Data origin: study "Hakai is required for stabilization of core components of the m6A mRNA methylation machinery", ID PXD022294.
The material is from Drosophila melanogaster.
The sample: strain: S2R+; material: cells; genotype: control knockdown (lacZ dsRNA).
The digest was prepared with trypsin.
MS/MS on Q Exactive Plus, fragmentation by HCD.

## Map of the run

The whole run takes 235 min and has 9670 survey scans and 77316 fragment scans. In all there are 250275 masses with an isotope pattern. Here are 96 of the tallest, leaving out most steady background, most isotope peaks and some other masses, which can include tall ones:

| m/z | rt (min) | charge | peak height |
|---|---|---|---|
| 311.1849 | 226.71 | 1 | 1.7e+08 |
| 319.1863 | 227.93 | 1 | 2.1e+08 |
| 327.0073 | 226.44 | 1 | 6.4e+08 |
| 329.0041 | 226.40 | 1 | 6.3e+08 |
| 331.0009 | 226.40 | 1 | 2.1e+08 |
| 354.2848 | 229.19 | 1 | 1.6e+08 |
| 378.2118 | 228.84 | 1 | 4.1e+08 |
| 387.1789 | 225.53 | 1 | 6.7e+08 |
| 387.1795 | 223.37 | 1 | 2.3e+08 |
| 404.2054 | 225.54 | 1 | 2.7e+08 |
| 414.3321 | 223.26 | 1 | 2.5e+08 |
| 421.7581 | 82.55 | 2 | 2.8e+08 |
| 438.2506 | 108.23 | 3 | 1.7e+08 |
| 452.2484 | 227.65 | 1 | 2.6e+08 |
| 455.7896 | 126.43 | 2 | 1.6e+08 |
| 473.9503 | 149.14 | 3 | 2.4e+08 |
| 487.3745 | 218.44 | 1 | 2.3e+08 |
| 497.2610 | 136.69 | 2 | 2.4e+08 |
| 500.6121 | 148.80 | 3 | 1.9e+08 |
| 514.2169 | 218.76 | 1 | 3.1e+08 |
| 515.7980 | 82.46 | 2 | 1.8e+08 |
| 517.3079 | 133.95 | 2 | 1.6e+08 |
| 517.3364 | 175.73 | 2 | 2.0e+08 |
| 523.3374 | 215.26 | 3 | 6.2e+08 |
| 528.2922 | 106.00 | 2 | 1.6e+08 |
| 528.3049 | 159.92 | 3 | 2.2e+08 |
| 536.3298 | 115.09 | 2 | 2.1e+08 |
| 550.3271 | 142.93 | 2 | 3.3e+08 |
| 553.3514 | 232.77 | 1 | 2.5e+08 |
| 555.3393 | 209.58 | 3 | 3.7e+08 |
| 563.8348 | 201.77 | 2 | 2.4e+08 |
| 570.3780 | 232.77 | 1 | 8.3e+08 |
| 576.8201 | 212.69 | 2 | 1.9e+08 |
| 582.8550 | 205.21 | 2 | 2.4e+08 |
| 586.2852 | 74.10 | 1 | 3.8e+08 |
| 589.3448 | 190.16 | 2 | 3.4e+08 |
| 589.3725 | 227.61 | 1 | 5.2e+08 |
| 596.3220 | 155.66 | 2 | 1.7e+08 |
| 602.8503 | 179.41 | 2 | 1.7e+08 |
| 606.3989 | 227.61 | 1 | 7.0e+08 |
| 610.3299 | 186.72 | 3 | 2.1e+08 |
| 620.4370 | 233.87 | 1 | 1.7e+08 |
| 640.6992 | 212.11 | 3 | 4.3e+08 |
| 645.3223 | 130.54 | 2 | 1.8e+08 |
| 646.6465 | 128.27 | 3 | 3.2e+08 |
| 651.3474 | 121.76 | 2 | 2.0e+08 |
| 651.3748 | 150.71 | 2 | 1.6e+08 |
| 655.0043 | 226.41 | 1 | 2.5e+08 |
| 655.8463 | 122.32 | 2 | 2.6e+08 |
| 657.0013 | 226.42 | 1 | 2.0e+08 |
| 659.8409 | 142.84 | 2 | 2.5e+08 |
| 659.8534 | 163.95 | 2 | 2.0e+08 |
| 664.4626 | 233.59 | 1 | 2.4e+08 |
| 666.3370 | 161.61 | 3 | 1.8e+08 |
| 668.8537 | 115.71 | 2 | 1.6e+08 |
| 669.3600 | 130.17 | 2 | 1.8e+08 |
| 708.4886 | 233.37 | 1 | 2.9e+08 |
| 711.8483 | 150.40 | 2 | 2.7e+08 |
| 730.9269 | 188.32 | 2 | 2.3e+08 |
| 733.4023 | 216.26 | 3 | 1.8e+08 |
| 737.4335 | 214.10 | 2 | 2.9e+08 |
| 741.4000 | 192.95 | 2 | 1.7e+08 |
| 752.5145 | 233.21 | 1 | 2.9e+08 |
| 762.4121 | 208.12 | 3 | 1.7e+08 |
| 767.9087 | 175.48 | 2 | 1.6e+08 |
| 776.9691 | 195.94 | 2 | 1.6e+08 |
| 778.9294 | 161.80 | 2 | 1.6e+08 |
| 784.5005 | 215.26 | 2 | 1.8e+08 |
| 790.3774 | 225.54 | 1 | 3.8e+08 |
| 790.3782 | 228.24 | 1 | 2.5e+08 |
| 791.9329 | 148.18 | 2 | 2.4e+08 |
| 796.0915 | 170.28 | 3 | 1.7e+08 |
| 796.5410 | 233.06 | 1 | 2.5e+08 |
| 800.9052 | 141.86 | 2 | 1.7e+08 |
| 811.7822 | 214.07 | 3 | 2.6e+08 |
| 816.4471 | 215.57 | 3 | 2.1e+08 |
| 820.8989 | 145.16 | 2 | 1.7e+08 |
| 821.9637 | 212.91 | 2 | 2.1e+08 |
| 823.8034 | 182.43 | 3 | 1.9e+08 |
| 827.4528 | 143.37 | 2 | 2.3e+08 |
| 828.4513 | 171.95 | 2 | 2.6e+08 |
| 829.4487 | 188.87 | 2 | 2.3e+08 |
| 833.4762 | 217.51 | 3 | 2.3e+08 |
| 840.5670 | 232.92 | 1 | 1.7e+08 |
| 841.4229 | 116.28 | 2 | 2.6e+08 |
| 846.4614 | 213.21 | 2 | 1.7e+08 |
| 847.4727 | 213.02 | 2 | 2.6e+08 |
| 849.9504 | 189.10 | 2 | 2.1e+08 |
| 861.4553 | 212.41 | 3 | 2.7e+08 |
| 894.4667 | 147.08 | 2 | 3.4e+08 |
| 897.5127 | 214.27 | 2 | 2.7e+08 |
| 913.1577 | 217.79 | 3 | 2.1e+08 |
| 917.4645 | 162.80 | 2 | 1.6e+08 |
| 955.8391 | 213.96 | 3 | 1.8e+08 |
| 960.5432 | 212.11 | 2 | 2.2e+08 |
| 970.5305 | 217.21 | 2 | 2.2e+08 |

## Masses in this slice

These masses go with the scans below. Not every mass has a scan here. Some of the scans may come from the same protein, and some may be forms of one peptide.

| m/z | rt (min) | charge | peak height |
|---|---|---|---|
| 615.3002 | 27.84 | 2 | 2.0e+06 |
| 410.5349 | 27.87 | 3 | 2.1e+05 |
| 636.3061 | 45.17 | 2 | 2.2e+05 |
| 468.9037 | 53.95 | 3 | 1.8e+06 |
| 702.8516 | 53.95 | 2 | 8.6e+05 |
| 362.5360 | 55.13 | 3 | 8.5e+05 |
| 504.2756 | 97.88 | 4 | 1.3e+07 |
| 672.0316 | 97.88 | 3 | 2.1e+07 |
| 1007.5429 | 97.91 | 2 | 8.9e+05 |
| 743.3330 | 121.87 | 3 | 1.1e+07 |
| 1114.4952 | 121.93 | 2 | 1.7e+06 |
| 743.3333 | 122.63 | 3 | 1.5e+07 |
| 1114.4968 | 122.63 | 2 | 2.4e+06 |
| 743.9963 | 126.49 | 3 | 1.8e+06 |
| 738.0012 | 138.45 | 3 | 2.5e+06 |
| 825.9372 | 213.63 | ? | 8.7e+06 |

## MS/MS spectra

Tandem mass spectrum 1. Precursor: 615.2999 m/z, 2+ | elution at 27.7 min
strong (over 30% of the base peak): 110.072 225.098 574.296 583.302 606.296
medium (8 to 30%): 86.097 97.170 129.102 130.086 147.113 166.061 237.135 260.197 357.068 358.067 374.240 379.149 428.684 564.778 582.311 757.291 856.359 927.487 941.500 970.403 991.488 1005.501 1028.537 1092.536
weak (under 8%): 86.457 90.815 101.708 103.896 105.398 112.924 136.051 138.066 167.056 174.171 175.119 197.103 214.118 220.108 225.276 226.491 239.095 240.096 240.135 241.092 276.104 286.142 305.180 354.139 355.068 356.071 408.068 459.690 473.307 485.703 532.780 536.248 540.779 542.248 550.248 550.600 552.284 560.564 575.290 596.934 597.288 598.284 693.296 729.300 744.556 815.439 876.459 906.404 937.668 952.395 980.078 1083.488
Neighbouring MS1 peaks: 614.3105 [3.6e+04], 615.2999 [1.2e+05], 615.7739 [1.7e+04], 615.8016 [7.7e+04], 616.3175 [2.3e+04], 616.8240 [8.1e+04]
Peptide call: HSEM(ox)QQVNLK, 99%
Protein: Coatomer subunit beta' (beta'COP, O62621)
Explained peaks:
mz,ion
86.097,imm. L/I
110.072,imm. H
129.102,y1-H2O
130.086,y1-NH3
147.113,y1
197.103,a2
214.118,internal-VN
225.098,b2
260.197,y2
354.139,b3
374.240,y3
379.149,b6^2+
428.684,b7^2+
473.307,y4
485.703,b8^2+
542.248,b9^2+
583.302,p-CH4SO^2+
606.296,p-H2O^2+
693.296,b6-CH4SO
729.300,a6
757.291,b6
856.359,b7
876.459,y7
906.404,b8-CH4SO
941.500,y8-CH4SO
952.395,b8-H2O
970.403,b8
1005.501,y8
1028.537,y9-CH4SO
1083.488,b9
1092.536,y9

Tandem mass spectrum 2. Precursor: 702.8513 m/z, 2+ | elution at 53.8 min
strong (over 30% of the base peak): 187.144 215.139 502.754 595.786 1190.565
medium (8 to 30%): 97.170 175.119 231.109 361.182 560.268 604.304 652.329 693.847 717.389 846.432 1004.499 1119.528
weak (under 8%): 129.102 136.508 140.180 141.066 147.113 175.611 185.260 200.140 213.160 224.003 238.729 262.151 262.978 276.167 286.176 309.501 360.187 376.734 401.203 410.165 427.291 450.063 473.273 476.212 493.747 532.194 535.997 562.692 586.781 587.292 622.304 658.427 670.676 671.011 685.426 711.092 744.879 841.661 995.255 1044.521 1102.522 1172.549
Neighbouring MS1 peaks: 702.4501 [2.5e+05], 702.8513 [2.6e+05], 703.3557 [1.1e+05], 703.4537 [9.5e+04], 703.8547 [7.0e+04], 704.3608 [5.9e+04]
Peptide call: TIADGTEIKDGER, 99%
Protein: Coatomer subunit beta' (beta'COP, O62621)
Explained peaks:
mz,ion
175.119,y1
187.144,a2
215.139,b2
286.176,b3
361.182,y3
401.203,b4
476.212,y4
493.747,y9-H2O^2+
502.754,y9^2+
560.268,y10^2+
586.781,y11-H2O^2+
595.786,y11^2+
604.304,y5
652.329,y12^2+
693.847,p-H2O^2+
717.389,y6
846.432,y7
1004.499,y9
1044.521,b10
1119.528,y10
1172.549,y11-H2O
1190.565,y11

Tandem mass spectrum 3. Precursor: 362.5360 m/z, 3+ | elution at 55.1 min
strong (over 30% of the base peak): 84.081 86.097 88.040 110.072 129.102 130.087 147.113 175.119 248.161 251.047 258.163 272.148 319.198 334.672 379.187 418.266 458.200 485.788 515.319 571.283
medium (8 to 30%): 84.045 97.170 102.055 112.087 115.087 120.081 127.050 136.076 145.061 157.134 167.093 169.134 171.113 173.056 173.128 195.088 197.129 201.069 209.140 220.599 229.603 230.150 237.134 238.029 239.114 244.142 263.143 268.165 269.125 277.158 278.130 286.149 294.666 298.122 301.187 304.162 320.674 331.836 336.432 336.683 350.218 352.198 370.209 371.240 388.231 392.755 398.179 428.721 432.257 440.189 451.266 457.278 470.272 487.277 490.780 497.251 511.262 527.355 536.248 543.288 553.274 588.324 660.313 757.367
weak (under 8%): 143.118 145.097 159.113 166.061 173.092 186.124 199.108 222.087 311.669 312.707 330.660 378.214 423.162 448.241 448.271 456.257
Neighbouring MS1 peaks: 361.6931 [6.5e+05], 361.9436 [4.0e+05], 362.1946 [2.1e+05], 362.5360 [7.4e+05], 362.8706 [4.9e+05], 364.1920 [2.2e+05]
Peptide call: DGERLPVATK, 99%
Protein: Coatomer subunit beta' (beta'COP, O62621)
Explained peaks:
mz,ion
84.045,imm. E-H2O
84.081,imm. K-NH3
86.097,imm. L/I
88.040,a1
102.055,imm. E
112.087,imm. R-NH3
129.102,y1-H2O
130.087,y1-NH3
143.118,internal-VA-CO
145.061,a2
145.097,internal-AT-CO
147.113,y1
169.134,internal-PV-CO
171.113,internal-VA
173.056,b2
173.092,internal-AT
197.129,internal-PV
220.599,b4-H2O^2+
229.603,b4^2+
230.150,y2-H2O
248.161,y2
258.163,y5^2+
268.165,internal-PVA
286.149,b5^2+
301.187,y3-H2O
319.198,y3
334.672,b6^2+
392.755,y7^2+
418.266,y4
440.189,b4-H2O
448.271,y8-H2O^2+
456.257,internal-GERL
457.278,y8^2+
458.200,b4
485.788,y9^2+
515.319,y5
543.288,a5
553.274,b5-H2O
571.283,b5
Likely interfering peptide: THIVHVPC(nem)KER, charge 4, m/z 361.69; its peaks: y1 175.119, b2 239.114, y2 304.162, b3 352.198, y3 432.257, b4 451.266, b5 588.324, y4 660.313, y5 757.367

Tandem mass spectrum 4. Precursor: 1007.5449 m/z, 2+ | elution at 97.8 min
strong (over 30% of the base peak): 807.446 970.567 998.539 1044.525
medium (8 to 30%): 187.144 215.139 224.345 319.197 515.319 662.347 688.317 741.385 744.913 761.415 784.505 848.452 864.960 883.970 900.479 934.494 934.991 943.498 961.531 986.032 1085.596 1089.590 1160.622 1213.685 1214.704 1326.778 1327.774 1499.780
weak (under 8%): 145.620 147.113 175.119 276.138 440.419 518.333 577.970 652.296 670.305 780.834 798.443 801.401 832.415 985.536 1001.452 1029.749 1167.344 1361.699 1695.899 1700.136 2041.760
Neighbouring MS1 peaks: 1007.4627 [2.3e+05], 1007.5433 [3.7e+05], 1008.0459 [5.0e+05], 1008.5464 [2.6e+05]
Compared with scan 2, this peptide measures about 609.39 Da heavier. Shared peaks include that scan's b2 and b10. Shifted by that mass: that scan's y1 to 784.505 (y7 here), y3 to 970.567 (y9 here), y4 to 1085.596 (y10 here), y5 to 1213.685 (y11 here), y6 to 1326.778 (y12 here).
Peptide call: TIADGTEIKDGERLPVATK, 99%
Protein: Coatomer subunit beta' (beta'COP, O62621)
Explained peaks:
mz,ion
147.113,y1
187.144,a2
215.139,b2
319.197,y3
515.319,y5
670.305,b7-H2O
688.317,b7
741.385,b14-H2O^2+
784.505,y7
798.443,y15-H2O^2+
801.401,b8
807.446,y15^2+
848.452,b16^2+
864.960,y16^2+
883.970,b17^2+
900.479,y17^2+
934.494,b18^2+
934.991,b18^2+ iso1
970.567,y9
998.539,p-H2O^2+
1044.525,b10
1085.596,y10
1213.685,y11
1326.778,y12
1327.774,y12 iso1
1499.780,b14
1695.899,b16

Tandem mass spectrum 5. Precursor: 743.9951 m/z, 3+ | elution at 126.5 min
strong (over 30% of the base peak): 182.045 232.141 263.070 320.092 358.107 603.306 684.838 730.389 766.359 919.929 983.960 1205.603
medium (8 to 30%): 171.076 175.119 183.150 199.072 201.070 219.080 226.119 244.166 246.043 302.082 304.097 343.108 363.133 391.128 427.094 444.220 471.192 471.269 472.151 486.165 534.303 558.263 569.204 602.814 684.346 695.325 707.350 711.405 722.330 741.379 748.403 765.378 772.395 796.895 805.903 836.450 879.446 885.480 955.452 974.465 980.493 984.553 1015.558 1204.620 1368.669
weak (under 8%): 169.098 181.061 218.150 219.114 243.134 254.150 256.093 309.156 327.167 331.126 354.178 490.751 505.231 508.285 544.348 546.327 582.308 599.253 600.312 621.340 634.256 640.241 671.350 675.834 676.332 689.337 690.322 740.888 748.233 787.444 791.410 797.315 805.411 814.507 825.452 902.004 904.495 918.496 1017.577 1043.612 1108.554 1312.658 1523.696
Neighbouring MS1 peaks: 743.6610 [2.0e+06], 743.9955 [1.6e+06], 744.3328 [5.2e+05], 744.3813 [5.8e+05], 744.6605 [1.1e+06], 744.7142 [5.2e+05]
Peptide call: DM(ox)GAC(nem)EIYPQTIAHNPN(deam)GR with an M+1 precursor, 90%
Protein: Coatomer subunit beta' (beta'COP, O62621)
Explained peaks:
mz,ion
175.119,y1
199.072,b2-CH4SO
226.119,internal-PQ
232.141,y2
243.134,internal-EI
256.093,b3-CH4SO
263.070,b2
302.082,b3-H2O
309.156,internal-PQT-H2O
320.092,b3
327.167,internal-PQT
358.107,internal-C(nem)E
363.133,a4
391.128,b4
444.220,y4
471.192,internal-C(nem)EI
486.165,internal-GAC(nem)E
490.751,y9^2+
558.263,y5
603.306,y11^2+
634.256,internal-C(nem)EIY
675.834,y12-H2O^2+
676.332,y12-H2O^2+ iso1
684.838,y12^2+
695.325,y6
722.330,p-CH4SO^3+
741.379,y13^2+
748.233,b6
766.359,y7
796.895,y14-H2O^2+
797.315,b7-CH4SO
805.903,y14^2+
879.446,y8
919.929,y15^2+
955.452,y16^2+
980.493,y9
983.960,y17^2+
1108.554,y10
1205.603,y11
1368.669,y12

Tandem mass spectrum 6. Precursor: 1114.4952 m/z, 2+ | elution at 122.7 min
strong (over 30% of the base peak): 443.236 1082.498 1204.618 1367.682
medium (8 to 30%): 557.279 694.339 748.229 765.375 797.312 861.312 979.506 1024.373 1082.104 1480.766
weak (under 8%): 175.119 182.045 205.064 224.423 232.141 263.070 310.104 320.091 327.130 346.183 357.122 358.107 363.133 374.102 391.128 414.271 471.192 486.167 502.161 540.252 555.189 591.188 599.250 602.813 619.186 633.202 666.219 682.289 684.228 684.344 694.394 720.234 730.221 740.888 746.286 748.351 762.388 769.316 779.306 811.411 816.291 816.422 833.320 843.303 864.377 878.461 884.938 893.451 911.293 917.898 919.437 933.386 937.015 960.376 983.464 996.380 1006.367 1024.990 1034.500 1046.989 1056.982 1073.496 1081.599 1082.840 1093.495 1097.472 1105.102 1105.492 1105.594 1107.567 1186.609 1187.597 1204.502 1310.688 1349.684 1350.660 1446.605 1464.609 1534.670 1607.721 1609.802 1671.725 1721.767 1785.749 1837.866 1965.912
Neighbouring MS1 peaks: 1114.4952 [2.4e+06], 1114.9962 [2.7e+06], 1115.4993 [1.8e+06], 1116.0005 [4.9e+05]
Peptide call: DM(ox)GAC(nem)EIYPQTIAHNPNGR, 99%
Protein: Coatomer subunit beta' (beta'COP, O62621)
Explained peaks:
mz,ion
175.119,y1
205.064,internal-M(ox)G
232.141,y2
263.070,b2
320.091,b3
327.130,b4-CH4SO
346.183,y3
357.122,internal-GAC(nem)
358.107,internal-C(nem)E
363.133,a4
391.128,b4
443.236,y4
471.192,internal-C(nem)EI
486.167,internal-GAC(nem)E
540.252,y5-NH3
555.189,b5-CH4SO
557.279,y5
591.188,a5
602.813,y11^2+
619.186,b5
684.228,b6-CH4SO
684.344,y12^2+
694.339,y6
720.234,a6
730.221,b6-H2O
740.888,y13^2+
748.229,b6
748.351,y7-NH3
765.375,y7
797.312,b7-CH4SO
833.320,a7
843.303,b7-H2O
861.312,b7
878.461,y8
919.437,y15^2+
960.376,b8-CH4SO
979.506,y9
983.464,y17^2+
996.380,a8
1006.367,b8-H2O
1024.373,b8
1024.990,y18-CH4SO^2+
1056.982,y18^2+
1082.498,p-CH4SO^2+
1105.492,p-H2O^2+
1107.567,y10
1186.609,y11-H2O
1187.597,y11-NH3
1204.618,y11
1349.684,y12-H2O
1350.660,y12-NH3
1367.682,y12
1446.605,b12-NH3
1480.766,y13
1534.670,b13
1607.721,b14-CH4SO
1609.802,y14
1671.725,b14
1721.767,b15-CH4SO
1785.749,b15
1837.866,y15
1965.912,y17

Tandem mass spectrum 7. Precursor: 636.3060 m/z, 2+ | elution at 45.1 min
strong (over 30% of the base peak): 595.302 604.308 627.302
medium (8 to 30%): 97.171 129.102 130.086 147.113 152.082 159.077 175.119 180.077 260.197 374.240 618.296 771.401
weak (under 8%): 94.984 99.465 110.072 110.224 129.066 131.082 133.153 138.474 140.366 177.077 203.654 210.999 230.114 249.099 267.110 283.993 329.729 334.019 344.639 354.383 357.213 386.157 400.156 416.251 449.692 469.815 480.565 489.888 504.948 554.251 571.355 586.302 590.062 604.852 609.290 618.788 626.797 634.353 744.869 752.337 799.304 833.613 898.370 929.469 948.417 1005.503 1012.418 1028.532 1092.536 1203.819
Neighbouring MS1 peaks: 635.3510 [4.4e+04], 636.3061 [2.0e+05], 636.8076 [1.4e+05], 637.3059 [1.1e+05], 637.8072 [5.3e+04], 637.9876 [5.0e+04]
Compared with scan 1, this peptide measures about 42.01 Da heavier. Recurring here: that scan's y1, y2, y3, y8 and y9. Shifted by that mass, divided by the ion's charge: that scan's b2 to 267.110, b6 to 799.304, b6^2+ to 400.156, b7 to 898.370, b7^2+ to 449.692.
Peptide call: (ac)-HSEM(ox)QQVNLK, 85%
Protein: Coatomer subunit beta' (beta'COP, O62621)
Explained peaks:
mz,ion
110.072,imm. H
129.102,y1-H2O
130.086,y1-NH3
147.113,y1
152.082,a1
180.077,b1
249.099,b2-H2O
260.197,y2
267.110,b2
357.213,y3-NH3
374.240,y3
400.156,b6^2+
449.692,b7^2+
554.251,b9-H2O^2+
604.308,p-CH4SO^2+
627.302,p-H2O^2+
799.304,b6
898.370,b7
948.417,b8-CH4SO
1005.503,y8
1012.418,b8
1028.532,y9-CH4SO
1092.536,y9

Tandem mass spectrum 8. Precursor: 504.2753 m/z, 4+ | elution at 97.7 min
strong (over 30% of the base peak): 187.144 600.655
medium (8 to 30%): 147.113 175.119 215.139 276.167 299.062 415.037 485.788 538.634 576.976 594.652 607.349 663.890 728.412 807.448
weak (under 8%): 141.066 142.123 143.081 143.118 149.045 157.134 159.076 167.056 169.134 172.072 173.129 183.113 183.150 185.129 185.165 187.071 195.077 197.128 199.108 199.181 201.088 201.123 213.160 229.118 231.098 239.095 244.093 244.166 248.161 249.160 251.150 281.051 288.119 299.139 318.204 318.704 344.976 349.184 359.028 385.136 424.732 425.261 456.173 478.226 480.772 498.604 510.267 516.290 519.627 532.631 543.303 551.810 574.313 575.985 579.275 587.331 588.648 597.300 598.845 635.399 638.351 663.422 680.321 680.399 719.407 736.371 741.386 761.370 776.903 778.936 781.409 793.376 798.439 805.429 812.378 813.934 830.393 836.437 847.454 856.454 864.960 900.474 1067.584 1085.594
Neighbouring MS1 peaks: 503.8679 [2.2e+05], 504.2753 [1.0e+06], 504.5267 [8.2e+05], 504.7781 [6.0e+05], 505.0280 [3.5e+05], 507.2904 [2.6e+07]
The same neutral mass as scan 4, at another charge and at about the same time. The peaks in common include that scan's b2, y1, y10, y15^2+, y16^2+ and y17^2+.
Peptide call: TIADGTEIKDGERLPVATK, 99%
Protein: Coatomer subunit beta' (beta'COP, O62621)
Explained peaks:
mz,ion
141.066,internal-GT-H2O
147.113,y1
157.134,internal-IA-CO
159.076,internal-GT
185.129,internal-IA
187.071,internal-AD
187.144,a2
197.128,b2-H2O
201.123,y4-NH3^2+
215.139,b2
231.098,internal-TE
244.093,internal-ADG
248.161,y2
249.160,y5-H2O^2+
288.119,internal-GTE
485.788,y9^2+
519.627,y14^3+
538.634,y15^3+
543.303,y10^2+
576.976,y16^3+
600.655,y17^3+
607.349,y11^2+
638.351,y18^3+
663.890,y12^2+
719.407,y13-H2O^2+
728.412,y13^2+
741.386,b14-H2O^2+
778.936,y14^2+
798.439,y15-H2O^2+
807.448,y15^2+
856.454,y16-NH3^2+
864.960,y16^2+
900.474,y17^2+
1067.584,y10-H2O
1085.594,y10

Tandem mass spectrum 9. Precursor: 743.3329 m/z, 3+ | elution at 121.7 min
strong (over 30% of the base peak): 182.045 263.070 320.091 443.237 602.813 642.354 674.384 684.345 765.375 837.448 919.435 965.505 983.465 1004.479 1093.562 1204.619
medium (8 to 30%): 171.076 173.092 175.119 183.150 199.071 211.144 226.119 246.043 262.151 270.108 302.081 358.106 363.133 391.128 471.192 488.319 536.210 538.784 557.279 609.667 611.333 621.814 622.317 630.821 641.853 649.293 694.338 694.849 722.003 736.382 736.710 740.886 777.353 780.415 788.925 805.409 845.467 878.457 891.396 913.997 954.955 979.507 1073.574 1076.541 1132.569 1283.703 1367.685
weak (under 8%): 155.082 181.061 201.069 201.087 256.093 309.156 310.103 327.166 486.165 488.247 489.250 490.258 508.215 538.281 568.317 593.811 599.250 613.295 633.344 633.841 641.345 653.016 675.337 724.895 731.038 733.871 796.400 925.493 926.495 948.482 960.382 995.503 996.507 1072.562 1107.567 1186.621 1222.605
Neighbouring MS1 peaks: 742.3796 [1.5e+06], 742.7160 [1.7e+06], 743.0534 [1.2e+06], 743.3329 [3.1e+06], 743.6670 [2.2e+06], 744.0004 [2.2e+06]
Same neutral mass as scan 6, in a different charge state. Shared peaks include scan 6's y10, y11, y11^2+, y12, y12^2+, y13^2+, y15^2+ and y17^2+.
Peptide call: DM(ox)GAC(nem)EIYPQTIAHNPNGR, 99%
Protein: Coatomer subunit beta' (beta'COP, O62621)
Explained peaks:
mz,ion
175.119,y1
199.071,b2-CH4SO
226.119,internal-PQ
256.093,b3-CH4SO
263.070,b2
302.081,b3-H2O
309.156,internal-PQT-H2O
320.091,b3
327.166,internal-PQT
358.106,internal-C(nem)E
363.133,a4
391.128,b4
443.237,y4
471.192,internal-C(nem)EI
486.165,internal-GAC(nem)E
490.258,y9^2+
557.279,y5
593.811,y11-H2O^2+
602.813,y11^2+
675.337,y12-H2O^2+
684.345,y12^2+
694.338,y6
722.003,p-CH4SO^3+
740.886,y13^2+
765.375,y7
796.400,y14-H2O^2+
805.409,y14^2+
878.457,y8
919.435,y15^2+
954.955,y16^2+
960.382,b8-CH4SO
979.507,y9
983.465,y17^2+
1107.567,y10
1204.619,y11
1367.685,y12

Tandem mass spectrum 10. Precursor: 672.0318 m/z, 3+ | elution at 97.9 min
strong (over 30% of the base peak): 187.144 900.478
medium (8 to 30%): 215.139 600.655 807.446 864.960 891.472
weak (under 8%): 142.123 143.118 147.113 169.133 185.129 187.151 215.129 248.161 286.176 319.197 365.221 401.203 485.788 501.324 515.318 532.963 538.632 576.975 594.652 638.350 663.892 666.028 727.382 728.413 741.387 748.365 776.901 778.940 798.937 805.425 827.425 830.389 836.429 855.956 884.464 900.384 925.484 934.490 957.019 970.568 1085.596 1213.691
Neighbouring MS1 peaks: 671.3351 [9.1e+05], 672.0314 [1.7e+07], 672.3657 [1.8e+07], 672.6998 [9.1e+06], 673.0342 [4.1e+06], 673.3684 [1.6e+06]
The same neutral mass as scan 8, at another charge and at about the same time. Recurring here: that scan's y13^2+, y14^2+, y15^2+, y16^2+, y16^3+, y17^2+, y17^3+ and y18^3+.
Peptide call: TIADGTEIKDGERLPVATK, 99%
Protein: Coatomer subunit beta' (beta'COP, O62621)
Explained peaks:
mz,ion
147.113,y1
185.129,internal-IA
187.144,a2
215.139,b2
248.161,y2
286.176,b3
319.197,y3
401.203,b4
485.788,y9^2+
515.318,y5
576.975,y16^3+
600.655,y17^3+
638.350,y18^3+
663.892,y12^2+
666.028,p-H2O^3+
728.413,y13^2+
741.387,b14-H2O^2+
778.940,y14^2+
798.937,y15-NH3^2+
807.446,y15^2+
855.956,y16-H2O^2+
864.960,y16^2+
891.472,y17-H2O^2+
900.478,y17^2+
925.484,b18-H2O^2+
934.490,b18^2+
957.019,y18^2+
970.568,y9
1085.596,y10
1213.691,y11

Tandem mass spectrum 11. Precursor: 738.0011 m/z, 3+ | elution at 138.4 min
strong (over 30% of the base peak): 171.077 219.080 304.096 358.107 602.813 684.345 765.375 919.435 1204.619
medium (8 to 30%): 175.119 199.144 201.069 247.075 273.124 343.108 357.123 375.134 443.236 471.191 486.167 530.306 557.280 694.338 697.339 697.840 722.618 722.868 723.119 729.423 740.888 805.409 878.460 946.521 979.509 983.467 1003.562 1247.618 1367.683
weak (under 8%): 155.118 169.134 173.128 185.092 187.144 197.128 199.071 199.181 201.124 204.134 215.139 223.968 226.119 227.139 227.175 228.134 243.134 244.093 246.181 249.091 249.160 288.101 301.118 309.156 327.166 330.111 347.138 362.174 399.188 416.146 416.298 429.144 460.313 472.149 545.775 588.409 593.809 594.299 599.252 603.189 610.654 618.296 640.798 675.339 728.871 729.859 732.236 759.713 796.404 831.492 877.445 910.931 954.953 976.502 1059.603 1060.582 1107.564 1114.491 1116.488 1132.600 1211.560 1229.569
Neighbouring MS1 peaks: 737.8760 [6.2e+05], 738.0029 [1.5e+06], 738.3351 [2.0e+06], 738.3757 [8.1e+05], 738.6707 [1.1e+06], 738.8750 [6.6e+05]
Against scan 6, the neutral mass is about 15.99 Da lighter. Recurring here: that scan's y10, y11, y11^2+, y12, y12^2+, y13^2+, y15^2+ and y17^2+. Shifted by that mass: that scan's b2 to 247.075, b3 to 304.096, b4 to 375.134, b5 to 603.189, b6 to 732.236.
Peptide call: DMGAC(nem)EIYPQTIAHNPNGR, 99%
Protein: Coatomer subunit beta' (beta'COP, O62621)
Explained peaks:
mz,ion
175.119,y1
187.144,internal-TI-CO
197.128,internal-TI-H2O
215.139,internal-TI
219.080,a2
226.119,internal-PQ
243.134,internal-EI
247.075,b2
304.096,b3
309.156,internal-PQT-H2O
327.166,internal-PQT
330.111,internal-C(nem)E-CO
347.138,a4
357.123,b4-H2O
358.107,internal-C(nem)E
375.134,b4
429.144,internal-AC(nem)E
443.236,y4
471.191,internal-C(nem)EI
486.167,internal-GAC(nem)E
545.775,y10-NH3^2+
557.280,y5
593.809,y11-H2O^2+
594.299,y11-NH3^2+
602.813,y11^2+
603.189,b5
675.339,y12-H2O^2+
684.345,y12^2+
694.338,y6
732.236,b6
740.888,y13^2+
765.375,y7
796.404,y14-H2O^2+
805.409,y14^2+
878.460,y8
910.931,y15-NH3^2+
919.435,y15^2+
954.953,y16^2+
979.509,y9
983.467,y17^2+
1107.564,y10
1204.619,y11
1367.683,y12

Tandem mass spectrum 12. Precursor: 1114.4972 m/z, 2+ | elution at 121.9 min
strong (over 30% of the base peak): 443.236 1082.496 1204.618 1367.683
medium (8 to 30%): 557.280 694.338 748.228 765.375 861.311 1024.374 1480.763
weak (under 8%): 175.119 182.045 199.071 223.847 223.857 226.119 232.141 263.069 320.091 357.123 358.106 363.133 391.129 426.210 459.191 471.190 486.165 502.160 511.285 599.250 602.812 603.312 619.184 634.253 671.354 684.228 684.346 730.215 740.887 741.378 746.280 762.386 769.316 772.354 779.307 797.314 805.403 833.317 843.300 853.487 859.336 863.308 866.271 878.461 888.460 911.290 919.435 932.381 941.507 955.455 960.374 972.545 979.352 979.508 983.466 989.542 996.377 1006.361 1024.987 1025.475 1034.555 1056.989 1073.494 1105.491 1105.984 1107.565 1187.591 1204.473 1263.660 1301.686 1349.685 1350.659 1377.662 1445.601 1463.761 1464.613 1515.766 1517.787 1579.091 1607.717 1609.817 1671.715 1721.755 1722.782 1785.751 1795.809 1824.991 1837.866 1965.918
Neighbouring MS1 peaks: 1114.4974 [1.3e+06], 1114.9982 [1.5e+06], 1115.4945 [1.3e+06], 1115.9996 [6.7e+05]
The same neutral mass as scan 9, in a different charge state and at about the same time. Shared peaks include scan 9's y11, y11^2+, y12, y12^2+, y13^2+, y14^2+, y15^2+ and y17^2+.
Peptide call: DM(ox)GAC(nem)EIYPQTIAHNPNGR, 99%
Protein: Coatomer subunit beta' (beta'COP, O62621)
Explained peaks:
mz,ion
175.119,y1
199.071,b2-CH4SO
226.119,internal-PQ
232.141,y2
263.069,b2
320.091,b3
357.123,internal-GAC(nem)
358.106,internal-C(nem)E
363.133,a4
391.129,b4
426.210,y4-NH3
443.236,y4
471.190,internal-C(nem)EI
486.165,internal-GAC(nem)E
511.285,internal-PQTIA
557.280,y5
602.812,y11^2+
603.312,y11^2+ iso1
619.184,b5
634.253,internal-C(nem)EIY
684.228,b6-CH4SO
684.346,y12^2+
694.338,y6
730.215,b6-H2O
740.887,y13^2+
748.228,b6
765.375,y7
797.314,b7-CH4SO
805.403,y14^2+
833.317,a7
843.300,b7-H2O
861.311,b7
878.461,y8
919.435,y15^2+
960.374,b8-CH4SO
979.508,y9
983.466,y17^2+
996.377,a8
1006.361,b8-H2O
1024.374,b8
1024.987,y18-CH4SO^2+
1056.989,y18^2+
1082.496,p-CH4SO^2+
1105.491,p-H2O^2+
1105.984,p-NH3^2+
1107.565,y10
1187.591,y11-NH3
1204.618,y11
1350.659,y12-NH3
1367.683,y12
1445.601,b12-H2O
1480.763,y13
1607.717,b14-CH4SO
1609.817,y14
1671.715,b14
1721.755,b15-CH4SO
1785.751,b15
1837.866,y15
1965.918,y17

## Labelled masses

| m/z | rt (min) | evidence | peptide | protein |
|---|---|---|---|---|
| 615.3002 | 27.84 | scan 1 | HSEM(ox)QQVNLK | beta'COP |
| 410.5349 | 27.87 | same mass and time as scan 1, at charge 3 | HSEM(ox)QQVNLK | beta'COP |
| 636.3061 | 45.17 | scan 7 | (ac)-HSEM(ox)QQVNLK | beta'COP |
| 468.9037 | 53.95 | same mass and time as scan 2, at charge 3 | TIADGTEIKDGER | beta'COP |
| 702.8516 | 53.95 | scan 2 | TIADGTEIKDGER | beta'COP |
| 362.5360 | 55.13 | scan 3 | DGERLPVATK | beta'COP |
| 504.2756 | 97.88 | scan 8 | TIADGTEIKDGERLPVATK | beta'COP |
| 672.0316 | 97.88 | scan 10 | TIADGTEIKDGERLPVATK | beta'COP |
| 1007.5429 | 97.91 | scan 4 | TIADGTEIKDGERLPVATK | beta'COP |
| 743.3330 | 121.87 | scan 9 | DM(ox)GAC(nem)EIYPQTIAHNPNGR | beta'COP |
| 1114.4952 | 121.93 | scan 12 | DM(ox)GAC(nem)EIYPQTIAHNPNGR | beta'COP |
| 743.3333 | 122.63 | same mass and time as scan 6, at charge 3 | DM(ox)GAC(nem)EIYPQTIAHNPNGR | beta'COP |
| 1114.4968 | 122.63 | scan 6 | DM(ox)GAC(nem)EIYPQTIAHNPNGR | beta'COP |
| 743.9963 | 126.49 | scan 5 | DM(ox)GAC(nem)EIYPQTIAHNPN(deam)GR with an M+1 precursor | beta'COP |
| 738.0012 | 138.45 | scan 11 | DMGAC(nem)EIYPQTIAHNPNGR | beta'COP |
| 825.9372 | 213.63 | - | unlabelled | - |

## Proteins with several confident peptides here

- Scans 1, 2, 3, 4, 5, 6, 7, 8, 9, 10, 11 and 12: 5 peptides of Coatomer subunit beta' (beta'COP, O62621). These scans cover residues 320-367 of its 914 residues.